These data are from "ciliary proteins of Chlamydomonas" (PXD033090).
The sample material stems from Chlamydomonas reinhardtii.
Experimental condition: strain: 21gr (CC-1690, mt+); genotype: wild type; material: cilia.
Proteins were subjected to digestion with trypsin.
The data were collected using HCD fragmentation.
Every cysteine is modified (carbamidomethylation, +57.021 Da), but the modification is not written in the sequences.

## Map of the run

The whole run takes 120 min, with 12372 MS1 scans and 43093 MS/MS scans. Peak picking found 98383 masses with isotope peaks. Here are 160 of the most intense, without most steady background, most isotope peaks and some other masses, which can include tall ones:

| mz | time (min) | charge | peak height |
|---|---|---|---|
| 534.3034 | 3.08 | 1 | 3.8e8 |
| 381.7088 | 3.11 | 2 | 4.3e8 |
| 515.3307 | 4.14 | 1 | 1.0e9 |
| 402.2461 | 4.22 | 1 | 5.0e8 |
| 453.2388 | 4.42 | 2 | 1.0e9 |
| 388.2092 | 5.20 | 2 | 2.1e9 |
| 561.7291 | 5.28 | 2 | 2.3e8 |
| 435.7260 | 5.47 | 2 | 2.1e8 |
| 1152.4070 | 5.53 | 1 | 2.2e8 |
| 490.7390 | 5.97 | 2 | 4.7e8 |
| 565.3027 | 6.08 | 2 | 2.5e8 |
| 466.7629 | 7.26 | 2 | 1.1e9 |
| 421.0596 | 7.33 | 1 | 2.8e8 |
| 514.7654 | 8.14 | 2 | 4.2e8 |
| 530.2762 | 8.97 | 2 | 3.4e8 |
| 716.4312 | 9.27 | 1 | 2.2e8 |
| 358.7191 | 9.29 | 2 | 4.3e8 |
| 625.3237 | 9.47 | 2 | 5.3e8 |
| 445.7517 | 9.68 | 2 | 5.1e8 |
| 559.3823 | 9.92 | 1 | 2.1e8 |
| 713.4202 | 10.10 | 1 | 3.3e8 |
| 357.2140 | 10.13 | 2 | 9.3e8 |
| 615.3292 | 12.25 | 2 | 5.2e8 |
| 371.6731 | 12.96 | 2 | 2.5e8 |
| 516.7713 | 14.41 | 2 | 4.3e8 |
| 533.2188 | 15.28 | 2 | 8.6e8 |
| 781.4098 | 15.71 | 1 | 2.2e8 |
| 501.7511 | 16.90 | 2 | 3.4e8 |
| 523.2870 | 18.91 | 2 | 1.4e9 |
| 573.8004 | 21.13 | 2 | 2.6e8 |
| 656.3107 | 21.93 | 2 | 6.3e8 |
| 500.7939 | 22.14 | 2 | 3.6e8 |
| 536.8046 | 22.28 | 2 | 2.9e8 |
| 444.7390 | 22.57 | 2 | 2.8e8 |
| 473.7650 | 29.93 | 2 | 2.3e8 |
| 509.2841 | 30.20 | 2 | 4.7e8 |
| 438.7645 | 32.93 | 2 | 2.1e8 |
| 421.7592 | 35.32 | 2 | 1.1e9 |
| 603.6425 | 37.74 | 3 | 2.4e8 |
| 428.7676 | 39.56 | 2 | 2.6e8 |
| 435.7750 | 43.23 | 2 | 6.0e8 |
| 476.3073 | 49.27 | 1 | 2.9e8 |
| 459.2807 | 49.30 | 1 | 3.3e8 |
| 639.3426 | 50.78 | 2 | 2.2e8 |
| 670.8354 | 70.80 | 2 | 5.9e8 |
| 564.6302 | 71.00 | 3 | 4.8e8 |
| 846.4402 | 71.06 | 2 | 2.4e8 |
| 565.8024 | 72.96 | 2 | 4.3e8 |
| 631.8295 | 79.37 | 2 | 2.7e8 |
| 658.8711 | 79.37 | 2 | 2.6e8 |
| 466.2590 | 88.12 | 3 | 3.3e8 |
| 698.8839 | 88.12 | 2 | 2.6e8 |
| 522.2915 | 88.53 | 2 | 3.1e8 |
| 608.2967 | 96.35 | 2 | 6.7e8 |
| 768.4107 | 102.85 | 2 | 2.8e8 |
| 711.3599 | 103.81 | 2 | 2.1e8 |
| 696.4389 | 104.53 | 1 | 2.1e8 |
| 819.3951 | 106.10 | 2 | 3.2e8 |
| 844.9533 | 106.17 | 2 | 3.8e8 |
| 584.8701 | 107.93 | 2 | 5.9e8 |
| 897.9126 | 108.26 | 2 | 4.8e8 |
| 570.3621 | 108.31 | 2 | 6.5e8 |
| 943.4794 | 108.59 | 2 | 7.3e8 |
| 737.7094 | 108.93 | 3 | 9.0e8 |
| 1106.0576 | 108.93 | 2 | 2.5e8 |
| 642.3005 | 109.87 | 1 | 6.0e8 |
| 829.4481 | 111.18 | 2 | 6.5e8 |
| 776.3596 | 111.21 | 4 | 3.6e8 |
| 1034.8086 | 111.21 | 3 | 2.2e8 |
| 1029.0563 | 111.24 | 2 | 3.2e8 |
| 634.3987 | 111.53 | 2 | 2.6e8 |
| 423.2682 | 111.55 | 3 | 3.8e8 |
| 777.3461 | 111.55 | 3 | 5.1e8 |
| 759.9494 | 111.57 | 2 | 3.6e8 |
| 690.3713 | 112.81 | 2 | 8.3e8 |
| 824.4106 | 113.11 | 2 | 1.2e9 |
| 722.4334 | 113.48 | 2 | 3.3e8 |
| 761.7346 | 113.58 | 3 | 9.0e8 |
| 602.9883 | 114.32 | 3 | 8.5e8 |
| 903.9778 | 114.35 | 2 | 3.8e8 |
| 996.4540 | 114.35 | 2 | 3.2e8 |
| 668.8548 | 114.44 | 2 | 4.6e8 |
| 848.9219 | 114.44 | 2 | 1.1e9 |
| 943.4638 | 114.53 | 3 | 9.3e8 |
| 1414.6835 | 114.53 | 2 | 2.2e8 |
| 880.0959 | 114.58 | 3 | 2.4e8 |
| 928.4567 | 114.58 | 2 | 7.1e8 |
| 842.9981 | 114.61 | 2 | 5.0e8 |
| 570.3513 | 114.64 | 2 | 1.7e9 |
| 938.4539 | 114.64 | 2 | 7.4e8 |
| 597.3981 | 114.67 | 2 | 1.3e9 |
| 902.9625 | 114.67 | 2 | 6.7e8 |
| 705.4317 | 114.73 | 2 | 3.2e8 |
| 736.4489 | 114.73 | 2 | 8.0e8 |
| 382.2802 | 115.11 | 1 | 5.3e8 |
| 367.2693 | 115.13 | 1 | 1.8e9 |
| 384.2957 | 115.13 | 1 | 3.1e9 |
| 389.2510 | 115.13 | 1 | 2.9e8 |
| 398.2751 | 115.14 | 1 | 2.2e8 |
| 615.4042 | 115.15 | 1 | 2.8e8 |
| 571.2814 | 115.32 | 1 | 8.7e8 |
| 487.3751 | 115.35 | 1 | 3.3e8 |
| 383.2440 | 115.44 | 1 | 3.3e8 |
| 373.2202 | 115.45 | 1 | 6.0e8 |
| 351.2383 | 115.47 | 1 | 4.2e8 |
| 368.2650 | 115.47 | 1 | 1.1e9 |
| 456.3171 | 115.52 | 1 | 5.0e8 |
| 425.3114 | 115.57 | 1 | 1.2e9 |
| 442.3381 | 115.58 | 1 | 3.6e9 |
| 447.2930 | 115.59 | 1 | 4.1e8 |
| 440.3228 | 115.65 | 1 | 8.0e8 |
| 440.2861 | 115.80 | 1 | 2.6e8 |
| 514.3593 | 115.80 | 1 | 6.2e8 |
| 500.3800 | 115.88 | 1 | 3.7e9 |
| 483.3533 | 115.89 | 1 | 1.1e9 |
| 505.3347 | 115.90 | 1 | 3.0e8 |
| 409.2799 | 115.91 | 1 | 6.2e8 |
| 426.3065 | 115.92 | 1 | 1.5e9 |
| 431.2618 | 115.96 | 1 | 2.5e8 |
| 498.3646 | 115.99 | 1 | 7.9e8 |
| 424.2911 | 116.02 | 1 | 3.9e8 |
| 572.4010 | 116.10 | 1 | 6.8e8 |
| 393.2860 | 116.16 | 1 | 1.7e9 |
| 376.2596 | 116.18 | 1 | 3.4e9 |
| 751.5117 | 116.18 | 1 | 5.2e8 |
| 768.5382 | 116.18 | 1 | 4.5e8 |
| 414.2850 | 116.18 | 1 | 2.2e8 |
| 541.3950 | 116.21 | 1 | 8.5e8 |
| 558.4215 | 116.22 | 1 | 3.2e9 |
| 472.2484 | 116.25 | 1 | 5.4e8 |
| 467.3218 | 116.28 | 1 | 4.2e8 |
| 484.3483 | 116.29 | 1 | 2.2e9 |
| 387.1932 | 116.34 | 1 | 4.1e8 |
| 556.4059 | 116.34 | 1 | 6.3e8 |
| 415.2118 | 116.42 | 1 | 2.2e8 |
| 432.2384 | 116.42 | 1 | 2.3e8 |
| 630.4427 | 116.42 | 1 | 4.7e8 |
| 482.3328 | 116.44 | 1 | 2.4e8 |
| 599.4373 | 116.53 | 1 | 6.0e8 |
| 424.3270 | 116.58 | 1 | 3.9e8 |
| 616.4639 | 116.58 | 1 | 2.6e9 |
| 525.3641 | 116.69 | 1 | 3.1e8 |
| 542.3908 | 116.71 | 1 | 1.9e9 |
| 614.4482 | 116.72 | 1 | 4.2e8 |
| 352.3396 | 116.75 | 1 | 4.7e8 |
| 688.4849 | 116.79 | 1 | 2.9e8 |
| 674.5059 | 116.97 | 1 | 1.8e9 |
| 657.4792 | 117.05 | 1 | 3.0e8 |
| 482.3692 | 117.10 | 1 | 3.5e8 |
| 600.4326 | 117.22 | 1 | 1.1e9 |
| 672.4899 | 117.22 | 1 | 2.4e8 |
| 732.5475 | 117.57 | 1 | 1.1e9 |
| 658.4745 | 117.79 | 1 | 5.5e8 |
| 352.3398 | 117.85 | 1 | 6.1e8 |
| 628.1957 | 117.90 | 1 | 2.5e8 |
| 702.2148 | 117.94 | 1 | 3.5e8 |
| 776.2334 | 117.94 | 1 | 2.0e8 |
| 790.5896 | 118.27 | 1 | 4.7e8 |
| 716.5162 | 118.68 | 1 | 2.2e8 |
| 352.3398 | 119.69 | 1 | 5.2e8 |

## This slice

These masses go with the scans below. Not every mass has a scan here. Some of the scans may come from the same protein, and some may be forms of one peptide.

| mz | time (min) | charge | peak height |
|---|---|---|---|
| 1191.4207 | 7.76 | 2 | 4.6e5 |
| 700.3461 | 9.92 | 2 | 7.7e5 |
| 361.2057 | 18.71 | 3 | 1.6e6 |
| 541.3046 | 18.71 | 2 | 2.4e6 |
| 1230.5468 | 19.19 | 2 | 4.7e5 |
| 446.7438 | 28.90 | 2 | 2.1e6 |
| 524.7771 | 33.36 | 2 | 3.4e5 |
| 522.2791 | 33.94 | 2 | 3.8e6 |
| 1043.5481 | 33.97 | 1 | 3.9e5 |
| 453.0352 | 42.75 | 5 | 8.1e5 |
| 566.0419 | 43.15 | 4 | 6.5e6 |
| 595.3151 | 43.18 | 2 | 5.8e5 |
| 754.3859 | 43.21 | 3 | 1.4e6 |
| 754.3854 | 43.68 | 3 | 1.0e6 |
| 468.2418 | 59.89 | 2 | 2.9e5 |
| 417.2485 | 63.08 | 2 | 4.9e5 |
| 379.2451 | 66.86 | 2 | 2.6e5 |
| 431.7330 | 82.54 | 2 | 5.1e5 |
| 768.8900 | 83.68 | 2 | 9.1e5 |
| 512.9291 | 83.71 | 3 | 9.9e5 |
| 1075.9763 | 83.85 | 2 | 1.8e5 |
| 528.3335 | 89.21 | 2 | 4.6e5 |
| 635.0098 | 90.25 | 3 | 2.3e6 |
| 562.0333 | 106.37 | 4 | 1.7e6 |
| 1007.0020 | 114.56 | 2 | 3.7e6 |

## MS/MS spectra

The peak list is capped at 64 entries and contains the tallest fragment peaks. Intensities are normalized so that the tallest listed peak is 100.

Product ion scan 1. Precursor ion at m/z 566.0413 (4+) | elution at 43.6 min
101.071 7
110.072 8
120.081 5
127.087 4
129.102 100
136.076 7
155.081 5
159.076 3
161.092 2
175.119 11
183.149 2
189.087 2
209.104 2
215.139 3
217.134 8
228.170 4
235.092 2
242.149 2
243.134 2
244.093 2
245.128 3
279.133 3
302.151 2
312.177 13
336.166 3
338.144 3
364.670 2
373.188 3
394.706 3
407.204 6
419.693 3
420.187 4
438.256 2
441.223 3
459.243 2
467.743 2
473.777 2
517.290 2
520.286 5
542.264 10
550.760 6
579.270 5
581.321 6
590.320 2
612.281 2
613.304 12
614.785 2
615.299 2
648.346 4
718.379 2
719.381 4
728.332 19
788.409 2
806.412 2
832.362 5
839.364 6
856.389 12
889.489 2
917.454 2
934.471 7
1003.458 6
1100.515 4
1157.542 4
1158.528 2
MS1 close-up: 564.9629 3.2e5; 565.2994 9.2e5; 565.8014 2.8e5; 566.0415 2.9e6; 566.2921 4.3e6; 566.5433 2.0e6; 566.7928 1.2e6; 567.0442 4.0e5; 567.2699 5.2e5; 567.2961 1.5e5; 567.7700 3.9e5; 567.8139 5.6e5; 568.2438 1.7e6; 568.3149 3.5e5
Call: VKPTHALQASAGPFQDATEHR 0.99
Fragment matches:
y6: 728.332
y2: 312.177
y7: 856.389
y5: 613.304
y1: 175.119
y4: 542.264
internal-PF-CO: 217.134
immonium H: 110.072
immonium Q: 101.071
b12++: 581.321
y9++: 550.760
y7-NH3: 839.364
internal-PTHA: 407.204
y8: 1003.458
internal-GP: 155.081
y10++: 579.270
immonium F: 120.081
internal-PTHAL: 520.286
b2: 228.170
internal-PTHALQ: 648.346
y9: 1100.515
internal-GP-CO: 127.087
y10: 1157.542
y7-NH3++: 420.187
internal-PF: 245.128
y3: 441.223
internal-PFQ: 373.188
y7-H2O++: 419.693
internal-AS: 159.076
internal-PTH: 336.166
b10++: 517.290
internal-HA: 209.104
b8++: 438.256
internal-GPF: 302.151
internal-LQ: 242.149
b9++: 473.777
y11++: 614.785
y6++: 364.670
internal-QD: 244.093

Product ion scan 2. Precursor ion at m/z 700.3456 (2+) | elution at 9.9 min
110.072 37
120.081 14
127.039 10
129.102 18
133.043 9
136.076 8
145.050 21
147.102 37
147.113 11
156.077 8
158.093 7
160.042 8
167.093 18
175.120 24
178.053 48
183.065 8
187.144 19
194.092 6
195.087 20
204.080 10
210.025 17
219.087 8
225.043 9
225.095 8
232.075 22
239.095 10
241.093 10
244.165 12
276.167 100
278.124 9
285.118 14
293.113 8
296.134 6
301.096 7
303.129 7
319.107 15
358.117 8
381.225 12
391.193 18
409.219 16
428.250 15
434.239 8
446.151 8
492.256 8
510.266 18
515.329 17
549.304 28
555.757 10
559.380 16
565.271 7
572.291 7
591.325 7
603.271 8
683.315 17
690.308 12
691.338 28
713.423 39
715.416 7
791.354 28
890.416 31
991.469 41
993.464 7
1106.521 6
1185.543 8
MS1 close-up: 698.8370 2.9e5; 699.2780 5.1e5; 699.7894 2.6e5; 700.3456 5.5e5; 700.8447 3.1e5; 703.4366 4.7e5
Call: TLGHTVTSPDDTR 0.99
Fragment matches:
y2: 276.167
y9: 991.469
immonium H: 110.072
y8: 890.416
precursor-H2O++: 691.338
y7: 791.354
y1: 175.120
internal-GH: 195.087
a2: 187.144
y3: 391.193
internal-GH-CO: 167.093
b5: 510.266
b4: 409.219
y6: 690.308
a4: 381.225
a3: 244.165
y10-H2O++: 555.757
internal-GHT-H2O: 278.124
b5-H2O: 492.256
y5: 603.271
y11: 1185.543
y1-NH3: 158.093
b6-H2O: 591.325
b11-H2O: 1106.521
internal-GHT: 296.134

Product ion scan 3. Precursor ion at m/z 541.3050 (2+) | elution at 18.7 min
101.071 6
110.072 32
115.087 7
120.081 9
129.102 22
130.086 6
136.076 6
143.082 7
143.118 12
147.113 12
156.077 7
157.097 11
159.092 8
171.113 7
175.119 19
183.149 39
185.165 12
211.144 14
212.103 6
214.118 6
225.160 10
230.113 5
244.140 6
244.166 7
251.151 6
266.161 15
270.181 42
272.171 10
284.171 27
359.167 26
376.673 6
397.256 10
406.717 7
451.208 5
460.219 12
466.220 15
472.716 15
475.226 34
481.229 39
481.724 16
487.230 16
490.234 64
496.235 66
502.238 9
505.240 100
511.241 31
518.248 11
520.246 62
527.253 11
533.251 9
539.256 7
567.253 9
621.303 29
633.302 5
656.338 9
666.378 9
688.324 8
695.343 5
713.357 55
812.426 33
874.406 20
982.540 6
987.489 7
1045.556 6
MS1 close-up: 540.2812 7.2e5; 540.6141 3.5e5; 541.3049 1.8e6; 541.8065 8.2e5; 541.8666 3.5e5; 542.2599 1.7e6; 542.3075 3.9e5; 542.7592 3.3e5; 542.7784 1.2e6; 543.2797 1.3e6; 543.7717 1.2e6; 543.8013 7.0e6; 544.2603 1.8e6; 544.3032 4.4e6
Call: VGIVGGSDLHK 0.99
Fragment matches:
y7: 713.357
b3: 270.181
y8: 812.426
immonium H: 110.072
y2: 284.171
a2: 129.102
y2-H2O: 266.161
y1: 147.113
b2: 157.097
y3: 397.256
y6: 656.338
y8++: 406.717
internal-VGG: 214.118
y1-NH3: 130.086
y10: 982.540
y7-H2O: 695.343

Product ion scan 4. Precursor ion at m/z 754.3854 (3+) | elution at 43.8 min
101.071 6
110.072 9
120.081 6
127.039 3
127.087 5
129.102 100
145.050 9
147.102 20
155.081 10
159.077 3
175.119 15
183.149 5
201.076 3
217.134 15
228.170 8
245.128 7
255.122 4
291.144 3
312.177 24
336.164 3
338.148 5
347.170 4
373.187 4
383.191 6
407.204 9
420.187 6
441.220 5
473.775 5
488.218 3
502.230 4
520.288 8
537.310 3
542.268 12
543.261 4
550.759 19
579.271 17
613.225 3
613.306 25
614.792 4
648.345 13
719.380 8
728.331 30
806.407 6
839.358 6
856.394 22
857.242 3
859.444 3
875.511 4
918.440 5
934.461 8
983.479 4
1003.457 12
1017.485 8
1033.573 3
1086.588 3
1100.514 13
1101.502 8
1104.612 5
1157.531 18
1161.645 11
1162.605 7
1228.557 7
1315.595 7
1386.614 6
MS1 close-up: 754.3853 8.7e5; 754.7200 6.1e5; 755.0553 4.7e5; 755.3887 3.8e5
The same neutral mass as scan 1, in a different charge state and at about the same time. The peaks in common include scan 1's y6, y7, y8, y9, y9++, y10, y10++ and y11++.
Call: VKPTHALQASAGPFQDATEHR 0.95
Fragment matches:
y6: 728.331
y5: 613.306
y2: 312.177
y7: 856.394
y9++: 550.759
y10: 1157.531
y10++: 579.271
internal-PF-CO: 217.134
y1: 175.119
internal-PTHALQ: 648.345
y9: 1100.514
y8: 1003.457
y4: 542.268
b12: 1161.645
internal-GP: 155.081
internal-PTHA: 407.204
immonium H: 110.072
y19++: 1017.485
b2: 228.170
internal-PTHAL: 520.288
y11: 1228.557
internal-PF: 245.128
y12: 1315.595
y13: 1386.614
y7-NH3++: 420.187
y7-NH3: 839.358
immonium F: 120.081
immonium Q: 101.071
y17++: 918.440
internal-GP-CO: 127.087
b9++: 473.775
y3: 441.220
b11: 1104.612
y11++: 614.792
internal-PFQ: 373.187
y8++: 502.230
b8: 875.511
b11-H2O: 1086.588
b10: 1033.573
internal-AS: 159.077
internal-PTH: 336.164

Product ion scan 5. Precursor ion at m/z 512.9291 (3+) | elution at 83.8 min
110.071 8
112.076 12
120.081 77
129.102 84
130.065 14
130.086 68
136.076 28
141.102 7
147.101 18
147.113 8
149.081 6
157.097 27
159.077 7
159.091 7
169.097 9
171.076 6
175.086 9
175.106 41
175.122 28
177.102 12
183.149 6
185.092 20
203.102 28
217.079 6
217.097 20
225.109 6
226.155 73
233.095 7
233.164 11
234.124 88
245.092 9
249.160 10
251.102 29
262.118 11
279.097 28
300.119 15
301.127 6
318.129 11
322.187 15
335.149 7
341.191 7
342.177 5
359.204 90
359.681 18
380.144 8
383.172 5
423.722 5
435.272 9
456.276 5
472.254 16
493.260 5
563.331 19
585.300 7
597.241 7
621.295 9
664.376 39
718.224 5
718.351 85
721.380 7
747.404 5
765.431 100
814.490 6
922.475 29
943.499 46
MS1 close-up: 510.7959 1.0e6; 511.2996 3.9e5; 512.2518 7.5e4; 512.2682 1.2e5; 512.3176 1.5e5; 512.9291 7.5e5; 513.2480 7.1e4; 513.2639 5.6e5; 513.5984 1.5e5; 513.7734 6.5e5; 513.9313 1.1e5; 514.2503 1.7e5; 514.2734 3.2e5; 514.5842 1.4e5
Call: TTDYIPKPFDPSR 0.99
Fragment matches:
y3: 359.204
y6: 718.351
immonium F: 120.081
y8: 943.499
a2: 175.106
y1: 175.122
immonium Y: 136.076
b2: 203.102
b2-H2O: 185.092
y6++: 359.681
y8++: 472.254
b3-H2O: 300.119
b3: 318.129
y5: 621.295
internal-TDY: 380.144
y3-H2O: 341.191
internal-PKPFD: 585.300
y3-NH3: 342.177
y7++: 423.722

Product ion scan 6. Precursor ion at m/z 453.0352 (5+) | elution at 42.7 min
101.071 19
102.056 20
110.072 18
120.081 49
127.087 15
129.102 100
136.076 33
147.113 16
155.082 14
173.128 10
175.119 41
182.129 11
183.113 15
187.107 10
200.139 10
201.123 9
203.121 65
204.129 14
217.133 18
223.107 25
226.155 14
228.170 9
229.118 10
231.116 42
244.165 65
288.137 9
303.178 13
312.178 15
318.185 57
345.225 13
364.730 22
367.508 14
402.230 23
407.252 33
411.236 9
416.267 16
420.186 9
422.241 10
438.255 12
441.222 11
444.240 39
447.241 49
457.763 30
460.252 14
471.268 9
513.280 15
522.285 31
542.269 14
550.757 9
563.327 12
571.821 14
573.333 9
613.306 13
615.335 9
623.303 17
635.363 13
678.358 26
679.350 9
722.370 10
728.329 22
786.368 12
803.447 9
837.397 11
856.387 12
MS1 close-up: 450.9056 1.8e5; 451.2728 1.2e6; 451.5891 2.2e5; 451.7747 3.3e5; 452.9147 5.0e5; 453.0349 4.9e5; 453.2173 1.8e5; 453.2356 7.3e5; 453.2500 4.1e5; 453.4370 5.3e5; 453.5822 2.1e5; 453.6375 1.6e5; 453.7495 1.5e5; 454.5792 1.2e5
The same neutral mass as scan 1, at another charge. Shared peaks include that scan's y1, y2, y3, y4, y5, y6, y7 and y9++.
Call: VKPTHALQASAGPFQDATEHR 0.99
Fragment matches:
immonium F: 120.081
y1: 175.119
y6: 728.329
immonium E: 102.056
immonium Q: 101.071
immonium H: 110.072
y2: 312.178
y4: 542.269
y9+++: 367.508
y5: 613.306
y7: 856.387
b5: 563.327
b8++: 438.255
y3: 441.222
y7-NH3++: 420.186
b2: 228.170
y9++: 550.757
Another precursor seems to contribute: RIHLDVSYEPK/3 at m/z 452.92, with y1 147.113, y2 244.165, b3 407.252, y5 623.303, b5 635.363, y6 722.370, y7 837.397

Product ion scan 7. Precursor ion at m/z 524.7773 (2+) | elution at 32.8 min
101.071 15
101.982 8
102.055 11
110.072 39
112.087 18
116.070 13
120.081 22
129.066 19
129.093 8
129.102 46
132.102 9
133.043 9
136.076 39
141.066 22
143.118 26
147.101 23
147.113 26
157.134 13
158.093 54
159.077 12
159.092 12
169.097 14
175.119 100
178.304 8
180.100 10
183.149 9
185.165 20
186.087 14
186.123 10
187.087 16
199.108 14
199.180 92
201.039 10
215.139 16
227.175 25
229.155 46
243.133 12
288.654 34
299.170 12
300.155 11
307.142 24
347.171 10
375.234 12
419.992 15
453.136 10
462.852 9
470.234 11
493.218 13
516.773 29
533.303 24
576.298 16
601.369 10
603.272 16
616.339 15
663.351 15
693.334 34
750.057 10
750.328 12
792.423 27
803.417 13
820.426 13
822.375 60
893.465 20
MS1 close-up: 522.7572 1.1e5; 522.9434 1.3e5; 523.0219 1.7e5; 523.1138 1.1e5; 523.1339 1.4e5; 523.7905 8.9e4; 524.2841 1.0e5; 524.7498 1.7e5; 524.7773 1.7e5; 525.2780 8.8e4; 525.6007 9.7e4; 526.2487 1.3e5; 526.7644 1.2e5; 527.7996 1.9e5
Call: LLECSASLR 0.99
Fragment matches:
y1: 175.119
a2: 199.180
y7: 822.375
y1-NH3: 158.093
y6: 693.334
b2: 227.175
y5: 533.303
immonium R-NH3: 112.087
y3: 375.234
immonium E: 102.055
y6++: 347.171
immonium C(cam): 133.043

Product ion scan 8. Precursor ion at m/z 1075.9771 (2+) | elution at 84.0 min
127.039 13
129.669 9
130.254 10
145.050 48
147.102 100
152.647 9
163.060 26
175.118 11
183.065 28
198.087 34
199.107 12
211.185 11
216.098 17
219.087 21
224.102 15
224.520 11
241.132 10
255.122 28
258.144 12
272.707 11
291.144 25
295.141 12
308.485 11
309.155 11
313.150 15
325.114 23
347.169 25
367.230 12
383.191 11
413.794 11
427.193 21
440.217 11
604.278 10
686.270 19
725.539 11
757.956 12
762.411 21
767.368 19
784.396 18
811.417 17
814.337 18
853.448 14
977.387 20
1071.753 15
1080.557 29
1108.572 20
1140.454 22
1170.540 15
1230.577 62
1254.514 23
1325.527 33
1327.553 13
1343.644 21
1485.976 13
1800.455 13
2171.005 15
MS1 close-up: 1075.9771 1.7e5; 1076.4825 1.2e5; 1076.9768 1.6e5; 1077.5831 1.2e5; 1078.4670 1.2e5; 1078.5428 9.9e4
Call: GASAPTNNLANYYGACSYEK 0.75; else SASAPANNLANYYGACSYEK 0.15
Fragment matches (top candidate):
b3-H2O: 198.087
y11: 1325.527
y10: 1254.514
y9: 1140.454
y8: 977.387
y5: 686.270
y7: 814.337
b3: 216.098
y2-H2O: 258.144

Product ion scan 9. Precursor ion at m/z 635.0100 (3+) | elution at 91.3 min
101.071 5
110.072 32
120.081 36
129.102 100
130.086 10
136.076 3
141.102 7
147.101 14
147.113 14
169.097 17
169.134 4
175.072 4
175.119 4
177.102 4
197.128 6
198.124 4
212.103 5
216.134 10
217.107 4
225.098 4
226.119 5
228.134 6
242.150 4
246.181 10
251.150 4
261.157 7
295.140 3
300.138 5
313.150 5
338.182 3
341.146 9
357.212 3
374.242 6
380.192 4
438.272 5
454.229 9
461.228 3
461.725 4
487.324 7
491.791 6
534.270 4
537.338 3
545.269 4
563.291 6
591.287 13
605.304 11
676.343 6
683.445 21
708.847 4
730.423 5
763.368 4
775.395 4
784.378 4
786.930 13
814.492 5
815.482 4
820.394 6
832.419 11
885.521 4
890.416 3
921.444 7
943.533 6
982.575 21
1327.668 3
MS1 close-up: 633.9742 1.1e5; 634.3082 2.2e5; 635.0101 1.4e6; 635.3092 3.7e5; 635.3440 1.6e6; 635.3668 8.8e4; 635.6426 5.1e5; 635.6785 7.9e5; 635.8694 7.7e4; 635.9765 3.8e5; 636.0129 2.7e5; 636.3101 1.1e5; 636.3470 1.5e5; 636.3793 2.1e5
Call: unidentified

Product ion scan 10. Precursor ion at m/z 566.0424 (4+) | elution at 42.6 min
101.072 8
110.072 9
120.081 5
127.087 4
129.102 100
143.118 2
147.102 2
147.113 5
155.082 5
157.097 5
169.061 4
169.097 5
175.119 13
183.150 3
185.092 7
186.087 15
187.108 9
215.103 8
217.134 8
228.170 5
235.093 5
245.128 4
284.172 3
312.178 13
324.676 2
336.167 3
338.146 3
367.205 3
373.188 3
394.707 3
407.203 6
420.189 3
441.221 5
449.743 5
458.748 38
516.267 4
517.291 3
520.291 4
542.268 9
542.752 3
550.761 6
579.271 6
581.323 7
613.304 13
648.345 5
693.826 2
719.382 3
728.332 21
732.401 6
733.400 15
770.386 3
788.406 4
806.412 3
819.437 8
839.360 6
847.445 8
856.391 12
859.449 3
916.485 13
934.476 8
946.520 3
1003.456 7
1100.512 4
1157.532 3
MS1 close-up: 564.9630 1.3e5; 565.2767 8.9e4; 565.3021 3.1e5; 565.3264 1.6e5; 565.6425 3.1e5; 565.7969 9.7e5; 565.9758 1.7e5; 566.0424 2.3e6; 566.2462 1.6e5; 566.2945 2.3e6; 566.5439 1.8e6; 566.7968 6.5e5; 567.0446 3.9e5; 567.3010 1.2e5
Same neutral mass as scan 6, in a different charge state and at about the same time. The peaks in common include that scan's y1, y2, y3, y4, y5, y6, y7 and y9++.
Call: VKPTHALQASAGPFQDATEHR 0.99
Fragment matches:
y6: 728.332
y1: 175.119
y2: 312.178
y5: 613.304
y7: 856.391
y4: 542.268
immonium H: 110.072
immonium Q: 101.072
b12++: 581.323
y8: 1003.456
y9++: 550.761
y7-NH3: 839.360
y10++: 579.271
internal-PTHA: 407.203
b2: 228.170
immonium F: 120.081
internal-PTHALQ: 648.345
y3: 441.221
internal-PTHAL: 520.291
y9: 1100.512
y10: 1157.532
y7-NH3++: 420.189
internal-PFQ: 373.188
internal-PTH: 336.167
b10++: 517.291
y13++: 693.826

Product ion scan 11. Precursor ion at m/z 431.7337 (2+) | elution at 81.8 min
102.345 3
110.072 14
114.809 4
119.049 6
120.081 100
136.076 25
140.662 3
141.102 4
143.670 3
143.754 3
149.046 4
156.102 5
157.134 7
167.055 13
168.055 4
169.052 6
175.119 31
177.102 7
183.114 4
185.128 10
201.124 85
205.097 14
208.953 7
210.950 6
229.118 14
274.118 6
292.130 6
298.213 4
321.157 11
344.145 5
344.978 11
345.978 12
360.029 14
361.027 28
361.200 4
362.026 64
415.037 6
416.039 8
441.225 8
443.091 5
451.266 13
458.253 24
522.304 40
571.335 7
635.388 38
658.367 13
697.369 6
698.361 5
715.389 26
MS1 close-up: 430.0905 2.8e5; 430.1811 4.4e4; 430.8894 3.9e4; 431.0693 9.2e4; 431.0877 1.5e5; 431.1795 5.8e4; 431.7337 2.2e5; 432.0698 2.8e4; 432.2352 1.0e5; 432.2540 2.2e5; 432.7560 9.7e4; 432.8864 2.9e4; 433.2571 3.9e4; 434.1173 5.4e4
Call: FGSLPWR 0.99
Fragment matches:
immonium F: 120.081
y1: 175.119
y6: 715.389
y3: 458.253
b2: 205.097
y5: 658.367
y3-NH3: 441.225
y4: 571.335
a2: 177.102
b3: 292.130
b3-H2O: 274.118
y6-NH3: 698.361
y2: 361.200

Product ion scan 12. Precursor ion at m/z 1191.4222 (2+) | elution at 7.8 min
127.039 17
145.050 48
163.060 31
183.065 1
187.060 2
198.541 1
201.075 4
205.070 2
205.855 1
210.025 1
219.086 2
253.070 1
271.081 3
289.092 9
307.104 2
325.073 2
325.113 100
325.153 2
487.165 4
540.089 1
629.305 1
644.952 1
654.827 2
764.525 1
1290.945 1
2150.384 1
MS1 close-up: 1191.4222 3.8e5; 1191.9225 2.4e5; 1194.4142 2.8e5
Call: no reliable match

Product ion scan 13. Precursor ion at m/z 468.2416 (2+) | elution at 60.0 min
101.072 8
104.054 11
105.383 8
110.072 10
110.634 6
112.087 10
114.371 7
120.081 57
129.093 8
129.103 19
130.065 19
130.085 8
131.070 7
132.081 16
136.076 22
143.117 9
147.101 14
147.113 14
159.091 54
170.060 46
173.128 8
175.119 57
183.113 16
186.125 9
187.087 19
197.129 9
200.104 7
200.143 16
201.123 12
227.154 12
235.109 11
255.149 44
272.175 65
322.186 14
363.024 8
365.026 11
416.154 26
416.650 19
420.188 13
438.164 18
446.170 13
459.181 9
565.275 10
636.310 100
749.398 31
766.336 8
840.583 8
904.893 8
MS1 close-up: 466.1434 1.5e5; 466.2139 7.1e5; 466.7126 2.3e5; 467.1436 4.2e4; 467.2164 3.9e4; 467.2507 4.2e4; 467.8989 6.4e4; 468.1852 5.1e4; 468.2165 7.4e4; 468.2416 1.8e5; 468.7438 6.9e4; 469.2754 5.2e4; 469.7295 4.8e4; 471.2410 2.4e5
Call: WIAQFDR 0.80; else another sequence or form 0.20
Fragment matches:
y5: 636.310
a2: 272.175
immonium F: 120.081
y1: 175.119
immonium W: 159.091
y6: 749.398
y3-NH3: 420.188
y4: 565.275
immonium R-NH3: 112.087
immonium Q: 101.072
internal-AQ: 200.104

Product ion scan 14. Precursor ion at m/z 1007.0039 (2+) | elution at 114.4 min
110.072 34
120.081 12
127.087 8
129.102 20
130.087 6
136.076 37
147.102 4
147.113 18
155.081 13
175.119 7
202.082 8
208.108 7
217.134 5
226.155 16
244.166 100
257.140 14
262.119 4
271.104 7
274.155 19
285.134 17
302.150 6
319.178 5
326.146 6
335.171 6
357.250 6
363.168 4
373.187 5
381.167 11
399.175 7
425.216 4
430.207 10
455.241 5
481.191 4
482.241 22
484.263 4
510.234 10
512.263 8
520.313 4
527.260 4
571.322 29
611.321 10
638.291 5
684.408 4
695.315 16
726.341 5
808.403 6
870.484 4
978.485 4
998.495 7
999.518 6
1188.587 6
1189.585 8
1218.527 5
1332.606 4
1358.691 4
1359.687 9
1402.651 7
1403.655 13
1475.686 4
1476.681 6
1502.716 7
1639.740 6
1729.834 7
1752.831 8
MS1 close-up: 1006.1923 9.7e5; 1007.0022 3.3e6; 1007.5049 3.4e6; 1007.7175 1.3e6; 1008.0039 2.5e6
Call: QPGPFQGISTYTTDYIPK 0.90
Fragment matches:
y2: 244.166
immonium Y: 136.076
y1-H2O: 129.102
y1: 147.113
b7-NH3: 695.315
y2-H2O: 226.155
internal-PG: 155.081
immonium F: 120.081
b5-NH3: 510.234
internal-GPFQ: 430.207
y10 iso1: 1189.585
internal-PG-CO: 127.087
b2-H2O: 208.108
precursor-NH3++: 998.495
b14-H2O iso1: 1476.681
y3: 357.250
internal-GPF: 302.150
b8-NH3: 808.403
b15-NH3: 1639.740
y10: 1188.587
y1-NH3: 130.087
internal-PFQ: 373.187
b6-NH3: 638.291
y12: 1358.691
b4-NH3: 363.168
internal-YTTD: 481.191
y4: 520.313
b5: 527.260
b14-H2O: 1475.686

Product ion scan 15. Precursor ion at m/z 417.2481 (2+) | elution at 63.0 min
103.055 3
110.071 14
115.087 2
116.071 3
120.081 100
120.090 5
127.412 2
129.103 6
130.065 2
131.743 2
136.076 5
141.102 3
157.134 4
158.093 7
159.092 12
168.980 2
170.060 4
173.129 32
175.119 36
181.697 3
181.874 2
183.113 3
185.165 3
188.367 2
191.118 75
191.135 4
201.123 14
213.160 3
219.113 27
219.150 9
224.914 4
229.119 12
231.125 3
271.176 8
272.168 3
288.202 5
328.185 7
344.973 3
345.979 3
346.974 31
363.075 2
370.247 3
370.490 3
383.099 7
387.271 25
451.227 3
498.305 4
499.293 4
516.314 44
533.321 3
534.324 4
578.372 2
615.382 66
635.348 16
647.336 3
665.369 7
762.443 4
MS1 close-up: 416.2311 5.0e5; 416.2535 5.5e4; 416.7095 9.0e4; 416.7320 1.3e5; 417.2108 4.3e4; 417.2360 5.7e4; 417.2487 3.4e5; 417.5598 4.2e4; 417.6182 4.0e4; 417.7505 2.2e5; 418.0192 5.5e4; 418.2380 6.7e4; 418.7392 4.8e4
Call: AFVEVLR 0.99
Fragment matches:
immonium F: 120.081
a2: 191.118
y5: 615.382
y4: 516.314
y1: 175.119
b2: 219.113
y3: 387.271
internal-VE-CO: 201.123
internal-VE: 229.119
y2-NH3: 271.176
y1-NH3: 158.093
internal-VEV: 328.185
y2: 288.202
y4-H2O: 498.305
y6: 762.443
y3-NH3: 370.247
internal-VL-CO: 185.165
internal-VL: 213.160

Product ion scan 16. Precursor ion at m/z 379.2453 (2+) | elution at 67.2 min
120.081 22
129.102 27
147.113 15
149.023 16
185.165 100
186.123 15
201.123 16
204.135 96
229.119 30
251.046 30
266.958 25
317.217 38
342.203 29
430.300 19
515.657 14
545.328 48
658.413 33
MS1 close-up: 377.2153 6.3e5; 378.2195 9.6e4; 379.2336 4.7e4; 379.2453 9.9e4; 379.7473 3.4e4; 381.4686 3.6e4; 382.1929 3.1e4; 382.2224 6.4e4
Call: VLDLLGK 0.99
Fragment matches:
a2: 185.165
y2: 204.135
y5: 545.328
y3: 317.217
y6: 658.413
internal-LD: 229.119
internal-LDL: 342.203
y1-H2O: 129.102
y4: 430.300
internal-LD-CO: 201.123
y2-H2O: 186.123
y1: 147.113

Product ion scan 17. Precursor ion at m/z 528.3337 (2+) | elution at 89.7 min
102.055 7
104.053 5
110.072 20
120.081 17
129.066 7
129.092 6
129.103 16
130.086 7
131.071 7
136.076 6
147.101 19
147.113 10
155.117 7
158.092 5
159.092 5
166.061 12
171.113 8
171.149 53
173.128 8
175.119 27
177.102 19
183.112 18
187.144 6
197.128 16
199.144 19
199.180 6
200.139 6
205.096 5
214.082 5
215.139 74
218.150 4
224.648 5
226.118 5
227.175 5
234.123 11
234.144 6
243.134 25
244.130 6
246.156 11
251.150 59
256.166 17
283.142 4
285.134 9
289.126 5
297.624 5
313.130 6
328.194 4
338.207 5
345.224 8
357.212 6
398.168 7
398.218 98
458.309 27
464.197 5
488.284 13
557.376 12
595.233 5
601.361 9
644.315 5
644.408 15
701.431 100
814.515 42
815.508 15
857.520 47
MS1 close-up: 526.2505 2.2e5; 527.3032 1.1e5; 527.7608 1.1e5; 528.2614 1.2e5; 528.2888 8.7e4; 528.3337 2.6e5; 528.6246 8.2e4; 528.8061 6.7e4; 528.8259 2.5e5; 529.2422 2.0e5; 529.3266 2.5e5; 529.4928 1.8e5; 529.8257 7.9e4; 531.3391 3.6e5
Call: VVGVGSVVALR 0.99
Fragment matches:
y7: 701.431
a2: 171.149
y9: 857.520
y4: 458.309
y1: 175.119
b2: 199.144
b3: 256.166
y6: 644.408
y5: 557.376
internal-SVVA: 357.212
internal-VGS: 244.130
y1-NH3: 158.092
internal-VGS-H2O: 226.118

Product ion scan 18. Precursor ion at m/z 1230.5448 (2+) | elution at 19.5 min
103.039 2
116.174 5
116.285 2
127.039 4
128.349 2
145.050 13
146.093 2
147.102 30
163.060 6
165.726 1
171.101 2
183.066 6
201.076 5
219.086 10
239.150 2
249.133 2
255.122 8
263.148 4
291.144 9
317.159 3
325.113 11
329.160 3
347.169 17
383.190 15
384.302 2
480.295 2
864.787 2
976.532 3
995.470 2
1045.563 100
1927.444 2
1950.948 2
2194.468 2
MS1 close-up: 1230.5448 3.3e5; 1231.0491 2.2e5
Call: unknown

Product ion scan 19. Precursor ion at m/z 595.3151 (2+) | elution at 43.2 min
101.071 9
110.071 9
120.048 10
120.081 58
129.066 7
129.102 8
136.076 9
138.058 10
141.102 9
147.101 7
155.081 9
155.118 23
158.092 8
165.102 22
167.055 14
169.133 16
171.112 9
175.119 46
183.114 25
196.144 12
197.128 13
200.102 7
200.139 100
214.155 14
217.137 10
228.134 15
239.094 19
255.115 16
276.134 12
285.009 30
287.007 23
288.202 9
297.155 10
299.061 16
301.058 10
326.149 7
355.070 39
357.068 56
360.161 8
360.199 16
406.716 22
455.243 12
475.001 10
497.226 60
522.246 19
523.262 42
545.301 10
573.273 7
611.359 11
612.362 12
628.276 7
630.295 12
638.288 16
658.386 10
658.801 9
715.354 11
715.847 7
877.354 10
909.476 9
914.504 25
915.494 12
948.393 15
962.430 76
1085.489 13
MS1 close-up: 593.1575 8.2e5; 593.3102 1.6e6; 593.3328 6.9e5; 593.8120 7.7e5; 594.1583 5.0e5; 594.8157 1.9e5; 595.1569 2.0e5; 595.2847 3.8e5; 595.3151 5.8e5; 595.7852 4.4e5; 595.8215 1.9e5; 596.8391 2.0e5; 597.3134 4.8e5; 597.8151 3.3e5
Call: FQQQLQELR 0.45; else GGSRGASAAGSRR 0.10; else HHSRQQQLR 0.05; else another sequence or form 0.40
Fragment matches (top candidate):
immonium F: 120.081
y1: 175.119
y7: 914.504
b2: 276.134
y5: 658.386
y4: 545.301
immonium Q: 101.071
y2: 288.202
y1-NH3: 158.092

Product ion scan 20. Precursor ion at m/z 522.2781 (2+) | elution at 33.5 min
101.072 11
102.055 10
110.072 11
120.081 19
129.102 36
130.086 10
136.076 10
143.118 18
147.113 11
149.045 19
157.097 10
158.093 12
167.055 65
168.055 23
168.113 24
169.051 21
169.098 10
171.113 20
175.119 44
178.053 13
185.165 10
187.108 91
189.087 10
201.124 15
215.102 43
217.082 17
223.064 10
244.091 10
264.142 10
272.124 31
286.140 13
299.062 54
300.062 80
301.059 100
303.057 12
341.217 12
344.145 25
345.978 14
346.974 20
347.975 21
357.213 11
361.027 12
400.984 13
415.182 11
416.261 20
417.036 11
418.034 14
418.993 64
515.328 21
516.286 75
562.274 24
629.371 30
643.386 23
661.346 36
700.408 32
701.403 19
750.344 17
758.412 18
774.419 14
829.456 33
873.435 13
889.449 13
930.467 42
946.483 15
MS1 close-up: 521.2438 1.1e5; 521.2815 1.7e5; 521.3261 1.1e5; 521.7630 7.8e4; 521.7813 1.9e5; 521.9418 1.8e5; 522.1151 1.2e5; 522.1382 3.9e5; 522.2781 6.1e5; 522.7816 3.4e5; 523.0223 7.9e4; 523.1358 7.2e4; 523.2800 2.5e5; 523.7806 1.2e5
Call: IGDDGAVALGR 0.98
Fragment matches:
y1: 175.119
y10: 930.467
y7: 643.386
y5: 515.328
y4: 416.261
b2: 171.113
y8: 758.412
a2: 143.118
y9: 873.435
b3: 286.140
y1-NH3: 158.093

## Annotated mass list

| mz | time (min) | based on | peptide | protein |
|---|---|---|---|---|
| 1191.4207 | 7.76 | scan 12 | not assigned | - |
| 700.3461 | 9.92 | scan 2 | TLGHTVTSPDDTR | Phosphomannomutase (A0A2K3CYC9) |
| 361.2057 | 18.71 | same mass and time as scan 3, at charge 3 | VGIVGGSDLHK | Phosphomannomutase (A0A2K3CYC9) |
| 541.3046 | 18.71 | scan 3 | VGIVGGSDLHK | Phosphomannomutase (A0A2K3CYC9) |
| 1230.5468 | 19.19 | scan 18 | not assigned | - |
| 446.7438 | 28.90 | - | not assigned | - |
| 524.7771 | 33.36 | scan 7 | LLECSASLR | TIR domain-containing protein (A0A2K3E2G5) |
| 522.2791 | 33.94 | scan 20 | IGDDGAVALGR | TIR domain-containing protein (A0A2K3E2G5) |
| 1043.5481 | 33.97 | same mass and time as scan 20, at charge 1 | IGDDGAVALGR | TIR domain-containing protein (A0A2K3E2G5) |
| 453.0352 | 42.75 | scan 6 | VKPTHALQASAGPFQDATEHR | Uncharacterized protein (A8J907) |
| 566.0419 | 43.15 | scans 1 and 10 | VKPTHALQASAGPFQDATEHR | Uncharacterized protein (A8J907) |
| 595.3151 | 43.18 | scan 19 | FQQQLQELR (only a guess) | TIR domain-containing protein (A0A2K3E2G5), if the peptide is right |
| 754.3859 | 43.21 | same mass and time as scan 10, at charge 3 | VKPTHALQASAGPFQDATEHR | Uncharacterized protein (A8J907) |
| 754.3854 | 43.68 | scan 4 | VKPTHALQASAGPFQDATEHR | Uncharacterized protein (A8J907) |
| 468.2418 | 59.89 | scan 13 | WIAQFDR (uncertain) | TIR domain-containing protein (A0A2K3E2G5), if the peptide is right |
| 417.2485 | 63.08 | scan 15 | AFVEVLR | Phosphomannomutase (A0A2K3CYC9) |
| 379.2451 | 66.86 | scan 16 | VLDLLGK | TIR domain-containing protein (A0A2K3E2G5) |
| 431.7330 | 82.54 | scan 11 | FGSLPWR | EF-hand domain-containing protein (A0A2K3CRD3) |
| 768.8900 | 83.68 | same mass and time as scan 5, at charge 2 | TTDYIPKPFDPSR | Uncharacterized protein (A8J907) |
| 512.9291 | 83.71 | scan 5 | TTDYIPKPFDPSR | Uncharacterized protein (A8J907) |
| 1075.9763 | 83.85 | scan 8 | GASAPTNNLANYYGACSYEK (uncertain) | Autolysin (P31178), if the peptide is right |
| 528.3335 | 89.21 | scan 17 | VVGVGSVVALR | EF-hand domain-containing protein (A0A2K3CRD3) |
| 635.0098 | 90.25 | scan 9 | not assigned | - |
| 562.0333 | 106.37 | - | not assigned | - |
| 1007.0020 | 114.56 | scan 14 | QPGPFQGISTYTTDYIPK | Uncharacterized protein (A8J907) |

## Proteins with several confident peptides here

- Scans 1, 4, 5, 6, 10 and 14: 3 peptides of Uncharacterized protein (CHLRE_06g278194v5, A8J907). These scans cover residues 333-353 and 414-437 of its 457 residues.
- Scans 2, 3 and 15: 3 peptides of Phosphomannomutase (CHLRE_14g626900v5, A0A2K3CYC9). These scans cover residues 40-50, 155-161 and 223-235 of its 244 residues.
- Scans 7, 16 and 20: 3 peptides of TIR domain-containing protein (CHLRE_02g103800v5, A0A2K3E2G5). These scans cover residues 867-873, 1087-1095 and 1191-1201 of its 1779 residues. Scans 13 and 19 may belong here too.
- Scans 11 and 17: 2 peptides of EF-hand domain-containing protein (CHLRE_17g735750v5, A0A2K3CRD3). These scans cover residues 664-670 and 807-817 of its 984 residues.